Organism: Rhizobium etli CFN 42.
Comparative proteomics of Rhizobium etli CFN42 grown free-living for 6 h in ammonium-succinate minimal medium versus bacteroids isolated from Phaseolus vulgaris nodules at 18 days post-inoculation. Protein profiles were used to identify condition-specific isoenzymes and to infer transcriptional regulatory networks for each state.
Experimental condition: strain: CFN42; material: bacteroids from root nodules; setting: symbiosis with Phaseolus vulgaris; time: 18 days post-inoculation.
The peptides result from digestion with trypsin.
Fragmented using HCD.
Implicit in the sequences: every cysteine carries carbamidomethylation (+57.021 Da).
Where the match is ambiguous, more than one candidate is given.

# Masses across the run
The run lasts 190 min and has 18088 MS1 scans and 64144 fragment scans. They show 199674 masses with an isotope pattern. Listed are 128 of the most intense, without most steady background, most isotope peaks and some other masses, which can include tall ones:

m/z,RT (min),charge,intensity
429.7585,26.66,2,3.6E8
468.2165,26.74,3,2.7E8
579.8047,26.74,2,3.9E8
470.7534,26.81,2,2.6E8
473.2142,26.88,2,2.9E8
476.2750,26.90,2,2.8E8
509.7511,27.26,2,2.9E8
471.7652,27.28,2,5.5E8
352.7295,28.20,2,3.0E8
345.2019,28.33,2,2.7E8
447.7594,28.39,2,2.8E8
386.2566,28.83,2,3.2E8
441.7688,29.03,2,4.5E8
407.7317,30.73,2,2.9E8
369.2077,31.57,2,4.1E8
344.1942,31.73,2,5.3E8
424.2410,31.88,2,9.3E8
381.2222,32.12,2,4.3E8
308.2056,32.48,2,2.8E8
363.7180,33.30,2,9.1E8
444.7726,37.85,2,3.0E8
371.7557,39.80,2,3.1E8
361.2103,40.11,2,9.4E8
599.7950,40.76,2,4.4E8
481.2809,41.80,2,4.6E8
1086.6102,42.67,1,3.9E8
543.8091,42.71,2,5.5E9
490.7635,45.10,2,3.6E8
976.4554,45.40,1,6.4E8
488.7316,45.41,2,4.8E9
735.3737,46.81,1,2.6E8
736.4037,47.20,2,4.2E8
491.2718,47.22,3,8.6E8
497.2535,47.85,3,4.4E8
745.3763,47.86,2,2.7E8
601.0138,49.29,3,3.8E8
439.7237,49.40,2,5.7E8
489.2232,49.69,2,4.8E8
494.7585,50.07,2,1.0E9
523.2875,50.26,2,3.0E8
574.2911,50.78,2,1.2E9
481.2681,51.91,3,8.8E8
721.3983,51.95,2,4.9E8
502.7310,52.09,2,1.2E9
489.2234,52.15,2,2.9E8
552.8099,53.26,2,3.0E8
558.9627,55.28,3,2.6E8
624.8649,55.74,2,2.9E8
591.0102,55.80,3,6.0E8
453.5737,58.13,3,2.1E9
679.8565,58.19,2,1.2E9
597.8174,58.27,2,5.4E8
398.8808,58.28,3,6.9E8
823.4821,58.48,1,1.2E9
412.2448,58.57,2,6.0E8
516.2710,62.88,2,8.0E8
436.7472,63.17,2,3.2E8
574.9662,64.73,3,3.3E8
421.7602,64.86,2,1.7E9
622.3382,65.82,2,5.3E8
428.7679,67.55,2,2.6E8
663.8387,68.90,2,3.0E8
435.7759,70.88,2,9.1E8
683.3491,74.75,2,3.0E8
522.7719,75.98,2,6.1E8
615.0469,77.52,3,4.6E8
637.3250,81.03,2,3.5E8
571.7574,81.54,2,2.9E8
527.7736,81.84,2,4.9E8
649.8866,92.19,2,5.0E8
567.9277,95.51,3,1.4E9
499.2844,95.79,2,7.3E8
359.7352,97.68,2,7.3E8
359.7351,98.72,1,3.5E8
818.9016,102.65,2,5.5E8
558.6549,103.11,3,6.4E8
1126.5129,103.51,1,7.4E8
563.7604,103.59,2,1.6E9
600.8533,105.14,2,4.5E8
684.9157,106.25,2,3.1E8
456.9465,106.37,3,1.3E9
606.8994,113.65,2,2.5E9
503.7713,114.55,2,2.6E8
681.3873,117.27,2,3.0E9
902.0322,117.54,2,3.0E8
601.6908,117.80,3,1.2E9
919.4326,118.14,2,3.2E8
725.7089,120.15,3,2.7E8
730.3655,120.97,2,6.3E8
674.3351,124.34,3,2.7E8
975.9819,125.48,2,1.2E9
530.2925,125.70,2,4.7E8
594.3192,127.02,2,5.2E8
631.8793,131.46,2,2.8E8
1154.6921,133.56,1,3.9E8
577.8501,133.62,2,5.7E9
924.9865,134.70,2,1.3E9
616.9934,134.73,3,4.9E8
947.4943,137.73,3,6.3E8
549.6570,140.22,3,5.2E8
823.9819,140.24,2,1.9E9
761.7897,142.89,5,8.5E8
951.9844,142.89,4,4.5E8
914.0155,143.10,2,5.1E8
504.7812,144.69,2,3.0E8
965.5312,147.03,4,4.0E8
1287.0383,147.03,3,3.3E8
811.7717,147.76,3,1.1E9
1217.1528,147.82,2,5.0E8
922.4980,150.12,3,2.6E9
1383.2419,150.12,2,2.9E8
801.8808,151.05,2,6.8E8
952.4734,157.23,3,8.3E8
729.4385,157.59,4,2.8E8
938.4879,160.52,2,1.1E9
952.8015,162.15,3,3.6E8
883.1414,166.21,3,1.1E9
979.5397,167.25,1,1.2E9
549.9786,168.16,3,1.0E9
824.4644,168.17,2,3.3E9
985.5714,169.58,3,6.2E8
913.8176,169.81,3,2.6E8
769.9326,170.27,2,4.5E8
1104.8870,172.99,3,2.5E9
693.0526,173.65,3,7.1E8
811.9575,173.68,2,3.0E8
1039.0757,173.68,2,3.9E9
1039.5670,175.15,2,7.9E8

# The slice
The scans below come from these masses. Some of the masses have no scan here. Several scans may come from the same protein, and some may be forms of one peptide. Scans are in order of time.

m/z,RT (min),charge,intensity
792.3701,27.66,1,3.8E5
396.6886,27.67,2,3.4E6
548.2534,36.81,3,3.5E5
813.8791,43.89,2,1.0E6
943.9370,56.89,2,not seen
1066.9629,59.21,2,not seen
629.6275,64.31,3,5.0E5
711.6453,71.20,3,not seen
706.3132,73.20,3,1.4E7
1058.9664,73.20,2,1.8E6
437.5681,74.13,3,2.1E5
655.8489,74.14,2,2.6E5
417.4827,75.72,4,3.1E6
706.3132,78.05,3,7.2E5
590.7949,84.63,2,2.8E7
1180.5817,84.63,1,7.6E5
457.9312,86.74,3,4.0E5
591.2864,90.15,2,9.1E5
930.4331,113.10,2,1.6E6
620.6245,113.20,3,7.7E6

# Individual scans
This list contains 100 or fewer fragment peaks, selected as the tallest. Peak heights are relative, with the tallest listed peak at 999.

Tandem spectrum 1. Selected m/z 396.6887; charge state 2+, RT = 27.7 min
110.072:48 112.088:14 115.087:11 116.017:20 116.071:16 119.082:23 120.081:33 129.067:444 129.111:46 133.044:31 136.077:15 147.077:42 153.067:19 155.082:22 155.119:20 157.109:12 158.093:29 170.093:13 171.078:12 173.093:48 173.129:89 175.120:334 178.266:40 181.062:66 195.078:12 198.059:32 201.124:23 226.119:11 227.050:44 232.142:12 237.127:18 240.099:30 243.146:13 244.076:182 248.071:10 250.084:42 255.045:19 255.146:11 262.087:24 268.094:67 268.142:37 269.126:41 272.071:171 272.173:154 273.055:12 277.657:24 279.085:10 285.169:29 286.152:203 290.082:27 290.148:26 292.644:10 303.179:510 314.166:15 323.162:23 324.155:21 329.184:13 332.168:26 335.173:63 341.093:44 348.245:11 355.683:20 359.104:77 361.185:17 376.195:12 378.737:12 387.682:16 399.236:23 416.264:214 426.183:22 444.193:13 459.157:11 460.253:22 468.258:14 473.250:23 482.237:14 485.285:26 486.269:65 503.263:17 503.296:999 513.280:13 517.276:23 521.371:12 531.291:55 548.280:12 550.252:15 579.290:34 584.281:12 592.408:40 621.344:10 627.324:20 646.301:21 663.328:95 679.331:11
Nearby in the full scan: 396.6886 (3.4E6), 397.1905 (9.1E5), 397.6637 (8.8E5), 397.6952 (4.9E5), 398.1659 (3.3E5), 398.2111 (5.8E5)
Annotated peaks:
  112.088 imm. R-NH3
  133.044 imm. C(cam)
  157.109 y1-H2O
  158.093 y1-NH3
  175.120 y1
  244.076 b2-H2O
  262.087 b2
  290.148 y2
  361.185 y3
  387.682 precursor-H2O++
  460.253 y4
  513.280 y5-H2O
  531.291 y5
Hits: {"TCAVADR": "90%"}
From: Succinate dehydrogenase flavoprotein subunit (sdhA, Q2K3E5)

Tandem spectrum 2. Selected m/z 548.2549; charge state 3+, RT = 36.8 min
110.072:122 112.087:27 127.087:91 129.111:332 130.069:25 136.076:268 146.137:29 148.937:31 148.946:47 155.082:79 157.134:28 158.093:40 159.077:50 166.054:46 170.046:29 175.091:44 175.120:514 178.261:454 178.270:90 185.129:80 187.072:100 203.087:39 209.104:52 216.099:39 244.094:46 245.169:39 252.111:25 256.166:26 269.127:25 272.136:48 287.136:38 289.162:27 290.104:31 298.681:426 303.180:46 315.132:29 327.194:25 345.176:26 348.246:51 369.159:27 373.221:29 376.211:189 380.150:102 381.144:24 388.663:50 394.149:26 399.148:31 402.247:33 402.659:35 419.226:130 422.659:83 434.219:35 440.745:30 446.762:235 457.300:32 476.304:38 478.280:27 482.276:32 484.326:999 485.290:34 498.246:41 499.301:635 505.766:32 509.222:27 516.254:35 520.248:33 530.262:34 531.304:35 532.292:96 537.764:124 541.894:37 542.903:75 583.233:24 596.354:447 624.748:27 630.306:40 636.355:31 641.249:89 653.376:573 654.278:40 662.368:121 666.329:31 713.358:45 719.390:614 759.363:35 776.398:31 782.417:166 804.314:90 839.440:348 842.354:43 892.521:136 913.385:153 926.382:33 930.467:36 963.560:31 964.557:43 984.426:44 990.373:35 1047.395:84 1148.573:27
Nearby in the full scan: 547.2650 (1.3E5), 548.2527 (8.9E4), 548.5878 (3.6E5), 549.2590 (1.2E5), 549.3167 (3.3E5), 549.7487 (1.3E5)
Annotated peaks:
  110.072 imm. H
  112.087 imm. R-NH3
  127.087 internal GP-CO
  136.076 imm. Y
  155.082 internal GP
  158.093 y1-NH3
  159.077 internal GE-CO
  175.120 y1
  187.072 internal GE
  244.094 internal GEG
  252.111 b3
  298.681 y5++
  303.180 y2
  327.194 y6++
  394.149 b7-NH3++
  399.148 b4
  402.247 y3
  402.659 b7++
  422.659 b8-NH3++
  482.276 y4-NH3
  499.301 y4
  596.354 y5
  636.355 y6-NH3
  641.249 b6
  653.376 y6
  782.417 y7
  804.314 b7
  839.440 y8
  926.382 b9-CH4SO
  990.373 b9
  1047.395 b10
Hits: {"GGHM[Oxidation]QNYGEGPPVQR": "99%"}
From: Succinate dehydrogenase flavoprotein subunit (sdhA, Q2K3E5)

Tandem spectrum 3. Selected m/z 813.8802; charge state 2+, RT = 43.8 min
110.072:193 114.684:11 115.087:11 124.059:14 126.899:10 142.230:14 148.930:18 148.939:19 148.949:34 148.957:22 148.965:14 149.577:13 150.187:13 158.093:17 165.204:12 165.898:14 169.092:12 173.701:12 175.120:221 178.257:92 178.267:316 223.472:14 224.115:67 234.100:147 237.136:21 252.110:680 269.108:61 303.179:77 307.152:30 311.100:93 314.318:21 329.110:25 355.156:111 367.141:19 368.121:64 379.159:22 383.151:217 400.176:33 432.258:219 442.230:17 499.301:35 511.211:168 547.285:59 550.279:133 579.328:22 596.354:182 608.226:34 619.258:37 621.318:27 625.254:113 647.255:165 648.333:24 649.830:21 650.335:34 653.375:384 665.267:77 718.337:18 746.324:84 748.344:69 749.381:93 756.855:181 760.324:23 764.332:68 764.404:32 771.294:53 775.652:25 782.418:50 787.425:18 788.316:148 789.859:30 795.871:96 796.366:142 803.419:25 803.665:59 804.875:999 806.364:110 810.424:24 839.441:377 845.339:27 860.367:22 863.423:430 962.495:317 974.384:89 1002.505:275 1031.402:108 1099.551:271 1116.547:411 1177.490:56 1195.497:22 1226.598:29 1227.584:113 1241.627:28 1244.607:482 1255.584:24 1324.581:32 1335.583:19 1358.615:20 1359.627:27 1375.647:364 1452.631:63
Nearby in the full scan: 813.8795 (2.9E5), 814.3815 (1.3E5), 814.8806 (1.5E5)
Relative to scan 2, the neutral mass is about 16.00 Da lighter. The peaks in common include that scan's b3, y1, y2, y4, y5, y6, y7 and y8. Moved by the same mass: that scan's b4 to 383.151, b6 to 625.254, b7 to 788.316, b9 to 974.384, b10 to 1031.402.
Annotated peaks:
  110.072 imm. H
  158.093 y1-NH3
  175.120 y1
  224.115 a3
  234.100 b3-H2O
  252.110 b3
  269.108 internal HM
  303.179 y2
  355.156 a4
  383.151 b4
  499.301 y4
  511.211 b5
  579.328 y5-NH3
  596.354 y5
  608.226 b6-NH3
  625.254 b6
  653.375 y6
  748.344 y13-NH3++
  756.855 y13++
  760.324 a7
  764.404 y7-H2O
  771.294 b7-NH3
  782.418 y7
  788.316 b7
  804.875 precursor-H2O++
  839.441 y8
  845.339 b8
  974.384 b9
  1002.505 y9
  1031.402 b10
  1116.547 y10
  1226.598 y11-H2O
  1227.584 y11-NH3
  1244.607 y11
  1324.581 b13
  1358.615 y12-NH3
  1359.627 y12-NH3 isotope
  1375.647 y12
  1452.631 b14
Hits: {"GGHMQNYGEGPPVQR": "99%"}
From: Succinate dehydrogenase flavoprotein subunit (sdhA, Q2K3E5)

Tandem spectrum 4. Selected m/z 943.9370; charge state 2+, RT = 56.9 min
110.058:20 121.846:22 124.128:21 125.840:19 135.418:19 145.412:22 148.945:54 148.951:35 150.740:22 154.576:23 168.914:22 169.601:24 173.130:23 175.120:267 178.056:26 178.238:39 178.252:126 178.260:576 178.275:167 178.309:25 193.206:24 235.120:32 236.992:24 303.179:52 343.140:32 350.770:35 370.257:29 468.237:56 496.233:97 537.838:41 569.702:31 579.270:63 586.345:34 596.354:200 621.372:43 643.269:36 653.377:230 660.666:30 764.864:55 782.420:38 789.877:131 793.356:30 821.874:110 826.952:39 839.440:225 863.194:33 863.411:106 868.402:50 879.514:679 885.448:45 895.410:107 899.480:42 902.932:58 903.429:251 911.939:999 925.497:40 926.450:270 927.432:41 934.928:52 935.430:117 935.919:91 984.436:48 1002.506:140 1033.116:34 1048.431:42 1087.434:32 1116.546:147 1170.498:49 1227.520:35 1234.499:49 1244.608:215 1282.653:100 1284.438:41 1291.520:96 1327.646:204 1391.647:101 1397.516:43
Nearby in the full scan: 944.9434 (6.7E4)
Against scan 2, this peptide measures about 244.12 Da heavier. Shared peaks include that scan's y1, y2, y5, y6, y7 and y8. Shifted by that mass: that scan's b3 to 496.233 (b5 here), b4 to 643.269 (b6 here), b7 to 1048.431 (b9 here), b9 to 1234.499 (b11 here), b10 to 1291.520 (b12 here).
Annotated peaks:
  175.120 y1
  303.179 y2
  468.237 a5
  496.233 b5
  579.270 b6-CH4SO
  596.354 y5
  643.269 b6
  653.377 y6
  782.420 y7
  789.877 y15-CH4SO++
  821.874 y15++
  839.440 y8
  863.411 y16-CH4SO++
  895.410 y16++
  911.939 precursor-CH4SO++
  934.928 precursor-H2O++
  935.430 precursor-NH3++
  984.436 b9-CH4SO
  1002.506 y9
  1048.431 b9
  1116.546 y10
  1170.498 b11-CH4SO
  1227.520 b12-CH4SO
  1234.499 b11
  1244.608 y11
  1291.520 b12
  1327.646 y12-CH4SO
  1391.647 y12
Hits: {"PFGGHM[Oxidation]QNYGEGPPVQR": "99%"}
From: Succinate dehydrogenase flavoprotein subunit (sdhA, Q2K3E5)

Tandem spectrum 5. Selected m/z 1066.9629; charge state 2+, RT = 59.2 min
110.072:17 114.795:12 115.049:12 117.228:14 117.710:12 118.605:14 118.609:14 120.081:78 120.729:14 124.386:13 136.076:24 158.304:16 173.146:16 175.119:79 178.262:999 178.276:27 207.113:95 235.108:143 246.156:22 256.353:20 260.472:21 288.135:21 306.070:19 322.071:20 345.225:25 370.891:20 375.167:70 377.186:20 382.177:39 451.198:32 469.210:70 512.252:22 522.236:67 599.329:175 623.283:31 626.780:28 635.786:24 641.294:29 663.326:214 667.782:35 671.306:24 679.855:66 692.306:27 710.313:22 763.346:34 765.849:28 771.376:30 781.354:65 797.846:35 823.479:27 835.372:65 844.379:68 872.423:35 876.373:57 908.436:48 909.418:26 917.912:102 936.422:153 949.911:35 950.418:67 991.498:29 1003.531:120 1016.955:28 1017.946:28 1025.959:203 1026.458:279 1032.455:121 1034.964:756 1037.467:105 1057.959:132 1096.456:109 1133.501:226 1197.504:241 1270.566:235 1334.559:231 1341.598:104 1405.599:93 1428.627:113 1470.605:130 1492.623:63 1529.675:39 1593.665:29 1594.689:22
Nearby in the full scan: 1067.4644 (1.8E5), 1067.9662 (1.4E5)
Annotated peaks:
  110.072 imm. H
  120.081 imm. F
  136.076 imm. Y
  175.119 y1
  207.113 a2
  235.108 b2
  246.156 y2
  345.225 y3
  375.167 internal GM[Oxidation]VA
  382.177 b3
  451.198 b4-H2O
  469.210 b4
  522.236 b5-H2O
  599.329 y7-CH4SO
  623.283 b6-H2O
  635.786 y13-CH4SO++
  641.294 b6
  663.326 y7
  667.782 y13++
  710.313 b7-H2O
  771.376 y9-CH4SO
  781.354 b8-H2O
  835.372 y9
  844.379 y18-CH4SO++
  872.423 y10-CH4SO
  876.373 y18++
  917.912 y19-CH4SO++
  936.422 b9
  949.911 y19++
  950.418 y19++ isotope
  1032.455 y11-CH4SO
  1034.964 precursor-CH4SO++
  1037.467 b10
  1057.959 precursor-H2O++
  1096.456 y11
  1133.501 y12-CH4SO
  1197.504 b11
  1270.566 y13-CH4SO
  1334.559 y13
  1341.598 y14-CH4SO
  1405.599 y14
  1428.627 y15-CH4SO
  1470.605 b14
  1492.623 y15
  1529.675 y16-CH4SO
  1593.665 y16
Hits: {"AYFSATSAHTCTGDGGGM[Oxidation]VAR": "99%"}
From: Succinate dehydrogenase flavoprotein subunit (sdhA, Q2K3E5)

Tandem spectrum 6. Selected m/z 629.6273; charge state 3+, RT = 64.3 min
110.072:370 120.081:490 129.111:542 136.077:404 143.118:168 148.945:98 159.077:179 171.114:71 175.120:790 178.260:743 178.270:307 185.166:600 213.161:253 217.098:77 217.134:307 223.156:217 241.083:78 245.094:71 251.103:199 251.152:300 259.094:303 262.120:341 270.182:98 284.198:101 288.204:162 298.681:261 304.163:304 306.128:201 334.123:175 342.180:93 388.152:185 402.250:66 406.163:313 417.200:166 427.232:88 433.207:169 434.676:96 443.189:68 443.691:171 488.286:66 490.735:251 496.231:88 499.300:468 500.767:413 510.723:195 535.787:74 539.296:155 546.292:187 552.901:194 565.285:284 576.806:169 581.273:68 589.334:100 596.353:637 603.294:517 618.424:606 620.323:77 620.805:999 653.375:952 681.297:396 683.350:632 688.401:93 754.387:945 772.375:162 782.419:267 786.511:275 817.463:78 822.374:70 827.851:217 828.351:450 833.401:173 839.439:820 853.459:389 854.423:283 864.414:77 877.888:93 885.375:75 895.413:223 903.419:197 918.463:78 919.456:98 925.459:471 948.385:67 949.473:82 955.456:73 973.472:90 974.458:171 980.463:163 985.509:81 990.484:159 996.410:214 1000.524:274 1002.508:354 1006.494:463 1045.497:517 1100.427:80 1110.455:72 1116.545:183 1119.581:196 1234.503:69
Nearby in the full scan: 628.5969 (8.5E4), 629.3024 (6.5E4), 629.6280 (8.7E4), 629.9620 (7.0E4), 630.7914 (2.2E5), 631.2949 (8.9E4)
The same neutral mass as scan 4, in a different charge state, but 7 min later. Recurring here: scan 4's y1, y5, y6, y7, y8, y9, y10 and y16++.
Annotated peaks:
  110.072 imm. H
  120.081 imm. F
  136.077 imm. Y
  175.120 y1
  217.134 a2
  262.120 internal FGG
  298.681 y5++
  402.250 y3
  434.676 b8-NH3++
  443.189 b8++
  496.231 b5
  499.300 y4
  596.353 y5
  653.375 y6
  782.419 y7
  839.439 y8
  885.375 b8
  895.413 y16++
  1002.508 y9
  1116.545 y10
  1234.503 b11
Hits: {"PFGGHM[Oxidation]QNYGEGPPVQR": "99%"}
From: Succinate dehydrogenase flavoprotein subunit (sdhA, Q2K3E5)

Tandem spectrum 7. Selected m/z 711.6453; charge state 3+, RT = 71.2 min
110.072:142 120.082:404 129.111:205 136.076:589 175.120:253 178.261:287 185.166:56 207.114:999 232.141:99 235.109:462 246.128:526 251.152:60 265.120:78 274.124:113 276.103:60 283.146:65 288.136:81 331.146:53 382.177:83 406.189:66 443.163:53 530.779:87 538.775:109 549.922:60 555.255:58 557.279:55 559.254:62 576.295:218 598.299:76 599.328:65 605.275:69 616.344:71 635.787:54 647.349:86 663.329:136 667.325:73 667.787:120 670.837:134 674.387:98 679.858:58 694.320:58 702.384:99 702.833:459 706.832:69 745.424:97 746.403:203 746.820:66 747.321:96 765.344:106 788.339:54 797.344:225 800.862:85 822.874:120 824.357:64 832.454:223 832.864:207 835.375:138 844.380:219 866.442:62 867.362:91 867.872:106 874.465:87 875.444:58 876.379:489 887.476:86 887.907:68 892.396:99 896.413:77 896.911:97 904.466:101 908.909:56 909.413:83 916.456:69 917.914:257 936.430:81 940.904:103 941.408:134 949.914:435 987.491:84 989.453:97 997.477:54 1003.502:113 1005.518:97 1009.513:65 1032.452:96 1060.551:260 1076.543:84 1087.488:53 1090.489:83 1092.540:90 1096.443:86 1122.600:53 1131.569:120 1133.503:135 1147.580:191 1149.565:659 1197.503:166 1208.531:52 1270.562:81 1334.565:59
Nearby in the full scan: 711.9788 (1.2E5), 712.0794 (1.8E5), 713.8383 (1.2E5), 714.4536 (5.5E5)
Same neutral mass as scan 5, at another charge, but 12 min later. The peaks in common include scan 5's b11, y1, y7, y9, y13, y13++, y18++ and y19++.
Annotated peaks:
  110.072 imm. H
  120.082 imm. F
  136.076 imm. Y
  175.120 y1
  207.114 a2
  235.109 b2
  382.177 b3
  599.328 y7-CH4SO
  635.787 y13-CH4SO++
  663.329 y7
  667.787 y13++
  746.820 y15++
  747.321 y15++ isotope
  765.344 y16-CH4SO++
  788.339 y16-H2O++
  797.344 y16++
  800.862 y17-CH4SO++
  824.357 y17-NH3++
  832.864 y17++
  835.375 y9
  844.380 y18-CH4SO++
  867.872 y18-NH3++
  876.379 y18++
  917.914 y19-CH4SO++
  936.430 b9
  940.904 y19-H2O++
  941.408 y19-NH3++
  949.914 y19++
  1032.452 y11-CH4SO
  1133.503 y12-CH4SO
  1197.503 b11
  1270.562 y13-CH4SO
  1334.565 y13
Hits: {"AYFSATSAHTCTGDGGGM[Oxidation]VAR": "99%"}
From: Succinate dehydrogenase flavoprotein subunit (sdhA, Q2K3E5)

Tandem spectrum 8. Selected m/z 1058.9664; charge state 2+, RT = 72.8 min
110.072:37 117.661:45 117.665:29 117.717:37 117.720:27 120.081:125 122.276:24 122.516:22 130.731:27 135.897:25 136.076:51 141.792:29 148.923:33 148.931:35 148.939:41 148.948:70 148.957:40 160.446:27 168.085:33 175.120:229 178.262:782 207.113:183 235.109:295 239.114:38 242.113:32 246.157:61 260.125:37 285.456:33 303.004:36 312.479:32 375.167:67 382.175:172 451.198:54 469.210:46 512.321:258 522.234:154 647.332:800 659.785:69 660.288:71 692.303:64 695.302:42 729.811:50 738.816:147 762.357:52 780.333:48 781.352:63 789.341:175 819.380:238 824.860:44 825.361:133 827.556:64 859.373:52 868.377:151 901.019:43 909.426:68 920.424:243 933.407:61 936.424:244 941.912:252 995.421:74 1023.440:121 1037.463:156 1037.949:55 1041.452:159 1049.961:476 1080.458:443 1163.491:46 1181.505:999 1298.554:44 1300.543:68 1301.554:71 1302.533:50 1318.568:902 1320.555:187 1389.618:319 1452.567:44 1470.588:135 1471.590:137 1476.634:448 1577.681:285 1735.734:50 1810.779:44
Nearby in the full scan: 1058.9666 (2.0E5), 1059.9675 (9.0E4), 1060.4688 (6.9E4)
Compared with scan 5, the neutral mass is about 15.99 Da lighter. Shared peaks include that scan's b2, b3, b4, b9, b10, b14, y1 and y2. Shifted by that mass, divided by the ion's charge: that scan's y7 to 647.332, y9 to 819.380, y11 to 1080.458, y13 to 1318.568, y13++ to 659.785.
Annotated peaks:
  110.072 imm. H
  120.081 imm. F
  136.076 imm. Y
  175.120 y1
  207.113 a2
  235.109 b2
  239.114 internal HT
  242.113 internal SAT-H2O
  246.157 y2
  260.125 internal SAT
  382.175 b3
  451.198 b4-H2O
  469.210 b4
  522.234 b5-H2O
  647.332 y7
  659.785 y13++
  660.288 y13++ isotope
  695.302 y14++
  729.811 y15-H2O++
  738.816 y15++
  762.357 y8
  780.333 y16-H2O++
  781.352 b8-H2O
  789.341 y16++
  819.380 y9
  824.860 y17++
  859.373 y18-H2O++
  868.377 y18++
  920.424 y10
  933.407 y19-NH3++
  936.424 b9
  941.912 y19++
  1023.440 y20++
  1037.463 b10
  1049.961 precursor-H2O++
  1080.458 y11
  1163.491 y12-H2O
  1181.505 y12
  1298.554 b12
  1300.543 y13-H2O
  1301.554 y13-NH3
  1318.568 y13
  1389.618 y14
  1452.567 b14-H2O
  1470.588 b14
  1471.590 b14 isotope
  1476.634 y15
  1577.681 y16
  1735.734 y18
Hits: {"AYFSATSAHTCTGDGGGMVAR": "99%"}
From: Succinate dehydrogenase flavoprotein subunit (sdhA, Q2K3E5)

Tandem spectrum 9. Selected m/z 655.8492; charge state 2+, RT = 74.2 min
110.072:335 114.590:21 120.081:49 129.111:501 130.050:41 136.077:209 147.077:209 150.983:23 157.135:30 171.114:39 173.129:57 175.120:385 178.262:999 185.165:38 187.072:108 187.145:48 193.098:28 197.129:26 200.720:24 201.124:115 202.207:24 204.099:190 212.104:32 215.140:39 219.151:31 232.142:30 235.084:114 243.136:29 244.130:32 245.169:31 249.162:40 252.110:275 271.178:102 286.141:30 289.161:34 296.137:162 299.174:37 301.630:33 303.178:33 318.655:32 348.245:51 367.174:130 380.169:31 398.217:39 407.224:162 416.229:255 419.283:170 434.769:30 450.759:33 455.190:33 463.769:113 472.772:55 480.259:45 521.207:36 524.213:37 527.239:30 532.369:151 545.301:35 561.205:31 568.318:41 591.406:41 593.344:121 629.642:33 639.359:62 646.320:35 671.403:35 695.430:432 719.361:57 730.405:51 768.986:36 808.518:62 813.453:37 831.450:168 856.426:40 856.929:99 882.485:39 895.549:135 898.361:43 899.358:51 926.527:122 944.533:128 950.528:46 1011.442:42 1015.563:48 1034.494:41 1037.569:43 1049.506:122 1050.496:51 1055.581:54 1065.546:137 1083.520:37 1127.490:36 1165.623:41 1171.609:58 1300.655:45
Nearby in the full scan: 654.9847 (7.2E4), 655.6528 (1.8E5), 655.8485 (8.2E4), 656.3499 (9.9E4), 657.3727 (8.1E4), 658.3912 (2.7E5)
Annotated peaks:
  110.072 imm. H
  130.050 y1-NH3
  136.077 imm. Y
  147.077 y1
  187.072 y2-NH3
  204.099 y2
  296.137 b3
  367.174 b4
  407.224 b8-H2O++
  416.229 b8++
  463.769 b9-H2O++
  472.772 b9++
  480.259 b5
  545.301 b10-H2O++
  593.344 b6
  730.405 b7
  831.450 b8
  926.527 b9-H2O
  944.533 b9
  1015.563 y9
Hits: {"TGHAILHTLYGQ": "99%"}
From: Succinate dehydrogenase flavoprotein subunit (sdhA, Q2K3E5)

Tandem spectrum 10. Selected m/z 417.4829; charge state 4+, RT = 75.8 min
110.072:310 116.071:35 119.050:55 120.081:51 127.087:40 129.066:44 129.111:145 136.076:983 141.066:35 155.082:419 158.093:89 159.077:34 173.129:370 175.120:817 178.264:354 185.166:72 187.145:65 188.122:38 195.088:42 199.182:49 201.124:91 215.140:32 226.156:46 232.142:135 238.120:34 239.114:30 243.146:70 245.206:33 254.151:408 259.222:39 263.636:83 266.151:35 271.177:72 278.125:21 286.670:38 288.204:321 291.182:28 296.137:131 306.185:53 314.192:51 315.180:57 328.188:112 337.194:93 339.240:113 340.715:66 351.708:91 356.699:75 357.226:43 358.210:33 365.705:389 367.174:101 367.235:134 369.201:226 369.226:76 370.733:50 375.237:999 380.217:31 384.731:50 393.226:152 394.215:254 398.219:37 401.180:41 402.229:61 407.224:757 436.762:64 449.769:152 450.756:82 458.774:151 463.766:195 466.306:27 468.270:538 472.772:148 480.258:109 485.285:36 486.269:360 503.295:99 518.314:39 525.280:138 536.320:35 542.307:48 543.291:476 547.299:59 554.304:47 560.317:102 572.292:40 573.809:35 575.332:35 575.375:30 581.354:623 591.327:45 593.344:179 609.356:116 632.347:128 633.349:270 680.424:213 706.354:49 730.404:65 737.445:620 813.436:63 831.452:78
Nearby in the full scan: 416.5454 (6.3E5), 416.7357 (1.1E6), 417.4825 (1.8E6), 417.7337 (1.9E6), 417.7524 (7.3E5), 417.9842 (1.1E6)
Relative to scan 9, this peptide measures about 356.22 Da heavier. Shared peaks include scan 9's b3, b4, b5, b6, b7, b8 and b9++. Shifted by that mass: that scan's y1 to 503.295 (y4 here), y2 to 560.317 (y5 here).
Annotated peaks:
  110.072 imm. H
  136.076 imm. Y
  141.066 b2-H2O
  158.093 y1-NH3
  159.077 b2
  173.129 internal SL-CO
  175.120 y1
  187.145 internal TL-CO
  188.122 y3++
  195.088 internal GH
  201.124 internal SL
  215.140 internal TL
  239.114 internal HT
  243.146 y4-H2O++
  271.177 y2-NH3
  278.125 b3-H2O
  288.204 y2
  296.137 b3
  356.699 b7-H2O++
  357.226 y3-H2O
  358.210 y3-NH3
  365.705 b7++
  367.174 b4
  375.237 y3
  407.224 b8-H2O++
  463.766 b9-H2O++
  472.772 b9++
  480.258 b5
  485.285 y4-H2O
  486.269 y4-NH3
  503.295 y4
  542.307 y5-H2O
  543.291 y5-NH3
  554.304 b10++
  560.317 y5
  573.809 b11-H2O++
  575.332 b6-H2O
  593.344 b6
  706.354 y6-NH3
  730.404 b7
  813.436 b8-H2O
  831.452 b8
Hits: {"TGHAILHTLYGQSLR": "99%"}
From: Succinate dehydrogenase flavoprotein subunit (sdhA, Q2K3E5)

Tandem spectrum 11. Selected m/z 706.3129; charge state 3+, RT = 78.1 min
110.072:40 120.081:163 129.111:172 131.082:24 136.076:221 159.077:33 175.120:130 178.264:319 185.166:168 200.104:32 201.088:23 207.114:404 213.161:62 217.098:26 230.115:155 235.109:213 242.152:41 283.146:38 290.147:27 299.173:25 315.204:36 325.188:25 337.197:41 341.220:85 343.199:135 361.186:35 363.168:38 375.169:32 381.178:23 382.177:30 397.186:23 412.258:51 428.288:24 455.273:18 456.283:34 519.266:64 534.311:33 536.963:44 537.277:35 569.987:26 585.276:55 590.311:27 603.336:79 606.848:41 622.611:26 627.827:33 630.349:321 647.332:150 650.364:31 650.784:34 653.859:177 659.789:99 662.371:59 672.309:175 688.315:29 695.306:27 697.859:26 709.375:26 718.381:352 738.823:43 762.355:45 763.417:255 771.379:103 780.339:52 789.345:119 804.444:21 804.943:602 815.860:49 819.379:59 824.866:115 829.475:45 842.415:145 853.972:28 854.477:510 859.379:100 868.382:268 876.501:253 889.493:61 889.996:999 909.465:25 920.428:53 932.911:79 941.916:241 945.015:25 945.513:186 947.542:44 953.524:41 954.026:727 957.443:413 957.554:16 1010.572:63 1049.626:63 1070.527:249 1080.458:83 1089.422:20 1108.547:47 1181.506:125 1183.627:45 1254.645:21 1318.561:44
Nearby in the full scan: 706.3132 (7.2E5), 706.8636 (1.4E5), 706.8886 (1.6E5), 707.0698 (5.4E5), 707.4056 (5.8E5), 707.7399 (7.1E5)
Same neutral mass as scan 8, at another charge, but 5 min later. The peaks in common include that scan's y13, y13++, y14++, y15++, y16++, y17++, y18++ and y19++.
Annotated peaks:
  110.072 imm. H
  120.081 imm. F
  136.076 imm. Y
  175.120 y1
  207.114 a2
  217.098 b2-H2O
  235.109 b2
  382.177 b3
  397.186 internal TSAH
  590.311 y6
  647.332 y7
  650.784 y13-H2O++
  659.789 y13++
  695.306 y14++
  738.823 y15++
  762.355 y8
  780.339 y16-H2O++
  789.345 y16++
  815.860 y17-H2O++
  819.379 y9
  824.866 y17++
  859.379 y18-H2O++
  868.382 y18++
  920.428 y10
  932.911 y19-H2O++
  941.916 y19++
  1080.458 y11
  1181.506 y12
  1318.561 y13
Hits: {"AYFSATSAHTCTGDGGGMVAR": "99%"}
From: Succinate dehydrogenase flavoprotein subunit (sdhA, Q2K3E5)

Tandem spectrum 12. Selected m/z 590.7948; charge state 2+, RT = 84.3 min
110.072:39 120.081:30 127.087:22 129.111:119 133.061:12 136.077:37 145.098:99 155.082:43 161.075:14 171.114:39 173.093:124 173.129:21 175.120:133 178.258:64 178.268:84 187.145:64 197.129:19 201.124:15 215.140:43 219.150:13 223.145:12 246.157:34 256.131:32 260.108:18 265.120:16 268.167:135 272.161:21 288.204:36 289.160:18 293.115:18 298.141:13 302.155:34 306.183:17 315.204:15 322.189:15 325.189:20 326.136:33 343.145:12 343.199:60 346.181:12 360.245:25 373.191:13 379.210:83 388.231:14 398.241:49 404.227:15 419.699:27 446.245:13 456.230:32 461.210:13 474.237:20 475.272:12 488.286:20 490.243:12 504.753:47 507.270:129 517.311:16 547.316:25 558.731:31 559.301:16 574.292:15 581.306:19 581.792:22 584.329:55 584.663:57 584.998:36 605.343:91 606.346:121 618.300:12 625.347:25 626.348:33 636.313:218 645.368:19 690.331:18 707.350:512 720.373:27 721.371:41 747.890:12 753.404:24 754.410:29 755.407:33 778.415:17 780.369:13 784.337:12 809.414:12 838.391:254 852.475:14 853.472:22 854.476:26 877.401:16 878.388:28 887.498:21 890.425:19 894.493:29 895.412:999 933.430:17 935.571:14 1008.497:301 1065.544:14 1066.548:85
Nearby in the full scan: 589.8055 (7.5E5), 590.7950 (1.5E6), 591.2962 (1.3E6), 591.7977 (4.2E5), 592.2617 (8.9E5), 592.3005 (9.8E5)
Annotated peaks:
  120.081 imm. F
  145.098 a2
  155.082 b2-H2O
  171.114 internal LG
  173.093 b2
  175.120 y1
  187.145 internal TL-CO
  197.129 internal TL-H2O
  215.140 internal TL
  260.108 internal GMA
  268.167 b3-H2O
  272.161 internal TLG
  302.155 internal LGM
  315.204 a4
  322.189 y2
  325.189 b4-H2O
  343.199 b4
  373.191 internal LGMA
  379.210 y3
  419.699 y7++
  446.245 a5
  456.230 b5-H2O
  474.237 b5
  490.243 y4-NH3
  504.753 y9++
  507.270 y4
  581.792 precursor-H2O++
  618.300 y5-H2O
  636.313 y5
  707.350 y6
  838.391 y7
  877.401 y8-H2O
  878.388 y8-NH3
  895.412 y8
  1008.497 y9
Hits: {"ATLGMAEQGFR": "99%"}
From: Succinate dehydrogenase flavoprotein subunit (sdhA, Q2K3E5)

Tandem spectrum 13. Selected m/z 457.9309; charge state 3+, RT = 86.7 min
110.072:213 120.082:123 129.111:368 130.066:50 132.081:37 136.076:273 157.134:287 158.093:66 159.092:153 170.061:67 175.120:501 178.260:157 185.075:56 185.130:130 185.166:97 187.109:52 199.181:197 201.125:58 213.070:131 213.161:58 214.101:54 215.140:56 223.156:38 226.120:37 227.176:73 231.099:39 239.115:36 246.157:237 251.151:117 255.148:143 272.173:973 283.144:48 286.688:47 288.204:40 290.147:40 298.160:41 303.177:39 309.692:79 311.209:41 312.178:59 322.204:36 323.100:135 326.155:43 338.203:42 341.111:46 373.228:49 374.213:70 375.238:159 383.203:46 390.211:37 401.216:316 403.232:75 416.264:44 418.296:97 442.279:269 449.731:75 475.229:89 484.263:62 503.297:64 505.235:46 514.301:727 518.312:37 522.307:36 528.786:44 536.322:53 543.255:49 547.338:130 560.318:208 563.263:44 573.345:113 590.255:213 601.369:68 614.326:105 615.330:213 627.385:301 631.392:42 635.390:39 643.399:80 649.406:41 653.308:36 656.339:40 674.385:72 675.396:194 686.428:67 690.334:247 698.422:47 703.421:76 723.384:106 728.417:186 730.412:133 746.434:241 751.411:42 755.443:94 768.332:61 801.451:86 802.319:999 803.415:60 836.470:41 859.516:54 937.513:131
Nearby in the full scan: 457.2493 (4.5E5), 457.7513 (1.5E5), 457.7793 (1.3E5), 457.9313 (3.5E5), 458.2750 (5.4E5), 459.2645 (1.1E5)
Compared with scan 10, the neutral mass is about 295.13 Da lighter. Recurring here: scan 10's y1, y2, y3, y4 and y5. Moved by the same mass: that scan's b5 to 185.130 (b2 here), b8 to 536.322 (b5 here).
Annotated peaks:
  110.072 imm. H
  136.076 imm. Y
  157.134 a2
  158.093 y1-NH3
  175.120 y1
  185.130 b2
  288.204 y2
  375.238 y3
  503.297 y4
  518.312 b5-H2O
  528.786 y9-H2O++
  536.322 b5
  560.318 y5
  631.392 b6-H2O
  649.406 b6
  723.384 y6
  836.470 y7
  937.513 y8
Hits: {"AILHTLYGQSLR": "99%"}
From: Succinate dehydrogenase flavoprotein subunit (sdhA, Q2K3E5)

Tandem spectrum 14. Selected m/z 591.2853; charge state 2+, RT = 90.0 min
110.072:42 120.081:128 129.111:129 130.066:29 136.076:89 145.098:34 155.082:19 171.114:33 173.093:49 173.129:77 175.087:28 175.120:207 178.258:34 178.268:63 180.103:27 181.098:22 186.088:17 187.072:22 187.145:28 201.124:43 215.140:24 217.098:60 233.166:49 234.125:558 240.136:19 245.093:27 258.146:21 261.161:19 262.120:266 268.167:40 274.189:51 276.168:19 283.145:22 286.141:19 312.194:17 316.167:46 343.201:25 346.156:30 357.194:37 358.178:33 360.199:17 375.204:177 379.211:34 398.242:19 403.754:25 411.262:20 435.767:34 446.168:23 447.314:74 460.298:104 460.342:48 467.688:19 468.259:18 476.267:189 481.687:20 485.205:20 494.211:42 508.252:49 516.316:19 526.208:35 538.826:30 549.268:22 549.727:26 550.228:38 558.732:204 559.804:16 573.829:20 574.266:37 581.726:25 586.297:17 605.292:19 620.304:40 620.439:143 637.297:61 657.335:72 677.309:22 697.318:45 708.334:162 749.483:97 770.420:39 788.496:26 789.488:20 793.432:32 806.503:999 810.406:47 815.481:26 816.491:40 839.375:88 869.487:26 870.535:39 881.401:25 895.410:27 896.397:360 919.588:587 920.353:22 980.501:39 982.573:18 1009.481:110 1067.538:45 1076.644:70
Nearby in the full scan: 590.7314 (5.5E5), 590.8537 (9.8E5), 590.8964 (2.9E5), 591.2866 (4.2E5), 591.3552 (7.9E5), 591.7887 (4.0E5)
Compared with scan 12, the neutral mass is about 0.98 Da heavier. The peaks in common include that scan's b2, b4, y1 and y3. Moved by the same mass: that scan's y4 to 508.252, y5 to 637.297, y6 to 708.334, y7 to 839.375, y8 to 896.397.
Annotated peaks:
  120.081 imm. F
  145.098 a2
  155.082 b2-H2O
  173.093 b2
  175.120 y1
  268.167 b3-H2O
  343.201 b4
  346.156 y6-NH3++
  379.211 y3
  508.252 y4
  637.297 y5
  708.334 y6
  839.375 y7
  896.397 y8
  1009.481 y9
Hits: {"ATLGMAEQ[Deamidated]GFR": "99%"}
From: Succinate dehydrogenase flavoprotein subunit (sdhA, Q2K3E5)

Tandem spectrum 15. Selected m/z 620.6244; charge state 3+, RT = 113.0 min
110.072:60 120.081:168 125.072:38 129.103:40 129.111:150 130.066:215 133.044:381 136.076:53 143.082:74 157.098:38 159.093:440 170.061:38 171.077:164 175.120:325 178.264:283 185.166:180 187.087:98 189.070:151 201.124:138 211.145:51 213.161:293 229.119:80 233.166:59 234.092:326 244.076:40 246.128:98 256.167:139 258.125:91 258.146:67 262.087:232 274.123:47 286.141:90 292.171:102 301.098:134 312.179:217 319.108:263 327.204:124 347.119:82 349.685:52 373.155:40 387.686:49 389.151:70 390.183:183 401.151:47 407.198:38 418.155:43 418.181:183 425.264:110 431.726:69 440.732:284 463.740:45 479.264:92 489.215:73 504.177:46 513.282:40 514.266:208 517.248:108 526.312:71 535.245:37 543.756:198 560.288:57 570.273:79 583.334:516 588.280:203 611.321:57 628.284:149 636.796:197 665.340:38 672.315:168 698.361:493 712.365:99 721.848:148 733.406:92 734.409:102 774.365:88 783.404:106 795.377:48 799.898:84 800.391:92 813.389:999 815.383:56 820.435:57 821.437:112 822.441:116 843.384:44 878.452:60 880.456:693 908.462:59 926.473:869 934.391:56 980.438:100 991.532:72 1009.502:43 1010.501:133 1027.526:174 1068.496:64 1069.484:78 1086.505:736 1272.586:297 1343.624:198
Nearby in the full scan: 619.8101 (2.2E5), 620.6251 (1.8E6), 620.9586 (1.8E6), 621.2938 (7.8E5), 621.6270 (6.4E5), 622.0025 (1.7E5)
Annotated peaks:
  110.072 imm. H
  129.103 internal GV-CO
  133.044 a1
  157.098 internal GV
  159.093 imm. W
  175.120 y1
  201.124 internal LD-CO
  229.119 internal LD
  234.092 a2
  244.076 b2-H2O
  246.128 internal CL-CO
  256.167 internal GVV
  258.125 internal AW
  258.146 internal TGV
  262.087 b2
  274.123 internal CL
  292.171 y5++
  301.098 b3-H2O
  312.179 y2
  319.108 b3
  327.204 internal GVVA
  347.119 internal WC
  349.685 y6++
  389.151 internal CLD
  390.183 a4
  407.198 y7++
  418.155 internal AWC
  418.181 b4
  425.264 y3
  463.740 y8++
  504.177 internal CLDD
  517.248 b5
  526.312 y4
  535.245 y9-NH3++
  543.756 y9++
  560.288 a6
  570.273 b6-H2O
  583.334 y5
  588.280 b6
  628.284 y10-NH3++
  636.796 y10++
  672.315 y11++
  698.361 y6
  721.848 y12++
  774.365 b7
  795.377 y7-H2O
  799.898 y14++
  813.389 y7
  843.384 b15++
  908.462 y8-H2O
  926.473 y8
  934.391 b8
  1068.496 y9-H2O
  1069.484 y9-NH3
  1086.505 y9
  1272.586 y10
  1343.624 y11
Hits: {"CTGVVAWCLDDGTIHR": "99%"}
From: Succinate dehydrogenase flavoprotein subunit (sdhA, Q2K3E5)

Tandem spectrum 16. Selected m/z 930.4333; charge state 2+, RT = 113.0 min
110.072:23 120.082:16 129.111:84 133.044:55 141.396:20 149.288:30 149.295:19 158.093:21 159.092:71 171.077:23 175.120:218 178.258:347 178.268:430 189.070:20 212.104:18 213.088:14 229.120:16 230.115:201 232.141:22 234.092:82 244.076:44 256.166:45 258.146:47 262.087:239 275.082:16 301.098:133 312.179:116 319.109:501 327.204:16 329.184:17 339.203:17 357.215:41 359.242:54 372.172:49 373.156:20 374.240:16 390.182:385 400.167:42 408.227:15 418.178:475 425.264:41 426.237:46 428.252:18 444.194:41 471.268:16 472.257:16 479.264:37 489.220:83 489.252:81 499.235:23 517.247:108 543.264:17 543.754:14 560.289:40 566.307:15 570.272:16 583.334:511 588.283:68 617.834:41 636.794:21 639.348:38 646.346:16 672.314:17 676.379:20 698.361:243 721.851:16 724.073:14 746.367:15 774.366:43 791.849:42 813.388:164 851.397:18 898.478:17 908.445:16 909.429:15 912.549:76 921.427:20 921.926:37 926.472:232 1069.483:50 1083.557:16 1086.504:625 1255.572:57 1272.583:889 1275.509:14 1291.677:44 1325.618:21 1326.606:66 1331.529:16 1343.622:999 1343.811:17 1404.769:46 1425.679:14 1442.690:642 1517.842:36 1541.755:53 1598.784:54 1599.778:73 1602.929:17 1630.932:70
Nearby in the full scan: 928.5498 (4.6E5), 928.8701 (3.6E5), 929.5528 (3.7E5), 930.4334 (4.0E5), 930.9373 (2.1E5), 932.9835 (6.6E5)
The same neutral mass as scan 15, in a different charge state and at about the same time. Shared peaks include scan 15's y8, y9, y9++, y10, y10++, y11, y11++ and y12++.
Annotated peaks:
  110.072 imm. H
  133.044 a1
  158.093 y1-NH3
  159.092 imm. W
  175.120 y1
  229.120 internal LD
  234.092 a2
  244.076 b2-H2O
  256.166 internal GVV
  258.146 internal TGV
  262.087 b2
  301.098 b3-H2O
  312.179 y2
  319.109 b3
  327.204 internal GVVA
  357.215 internal TGVV
  390.182 a4
  400.167 b4-H2O
  418.178 b4
  425.264 y3
  489.252 a5
  499.235 b5-H2O
  517.247 b5
  543.754 y9++
  560.289 a6
  566.307 y5-NH3
  570.272 b6-H2O
  583.334 y5
  588.283 b6
  636.794 y10++
  672.314 y11++
  698.361 y6
  721.851 y12++
  746.367 a7
  774.366 b7
  813.388 y7
  921.427 precursor-H2O++
  921.926 precursor-NH3++
  926.472 y8
  1069.483 y9-NH3
  1086.504 y9
  1272.583 y10
  1325.618 y11-H2O
  1326.606 y11-NH3
  1343.622 y11
  1442.690 y12
  1541.755 y13
  1598.784 y14
  1599.778 y14 isotope
Hits: {"CTGVVAWCLDDGTIHR": "99%"}
From: Succinate dehydrogenase flavoprotein subunit (sdhA, Q2K3E5)

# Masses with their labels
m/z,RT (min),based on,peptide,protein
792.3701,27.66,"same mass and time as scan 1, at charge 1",TCAVADR,sdhA
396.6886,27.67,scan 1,TCAVADR,sdhA
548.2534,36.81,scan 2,GGHM[Oxidation]QNYGEGPPVQR,sdhA
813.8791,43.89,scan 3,GGHMQNYGEGPPVQR,sdhA
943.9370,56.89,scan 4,PFGGHM[Oxidation]QNYGEGPPVQR,sdhA
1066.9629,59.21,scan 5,AYFSATSAHTCTGDGGGM[Oxidation]VAR,sdhA
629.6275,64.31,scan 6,PFGGHM[Oxidation]QNYGEGPPVQR,sdhA
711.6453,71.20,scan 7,AYFSATSAHTCTGDGGGM[Oxidation]VAR,sdhA
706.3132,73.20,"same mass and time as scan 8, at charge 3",AYFSATSAHTCTGDGGGMVAR,sdhA
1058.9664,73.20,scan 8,AYFSATSAHTCTGDGGGMVAR,sdhA
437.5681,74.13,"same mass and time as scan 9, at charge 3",TGHAILHTLYGQ,sdhA
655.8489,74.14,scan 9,TGHAILHTLYGQ,sdhA
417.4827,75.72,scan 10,TGHAILHTLYGQSLR,sdhA
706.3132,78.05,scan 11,AYFSATSAHTCTGDGGGMVAR,sdhA
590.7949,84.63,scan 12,ATLGMAEQGFR,sdhA
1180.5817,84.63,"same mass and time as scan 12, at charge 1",ATLGMAEQGFR,sdhA
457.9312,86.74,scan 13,AILHTLYGQSLR,sdhA
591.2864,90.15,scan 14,ATLGMAEQ[Deamidated]GFR,sdhA
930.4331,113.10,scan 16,CTGVVAWCLDDGTIHR,sdhA
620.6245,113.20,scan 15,CTGVVAWCLDDGTIHR,sdhA

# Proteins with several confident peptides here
- Scans 1, 2, 3, 4, 5, 6, 7, 8, 9, 10, 11, 12, 13, 14, 15 and 16: 9 peptides of Succinate dehydrogenase flavoprotein subunit (sdhA, Q2K3E5). These scans cover residues 34-44, 130-168, 191-206 and 222-242 of its 613 residues.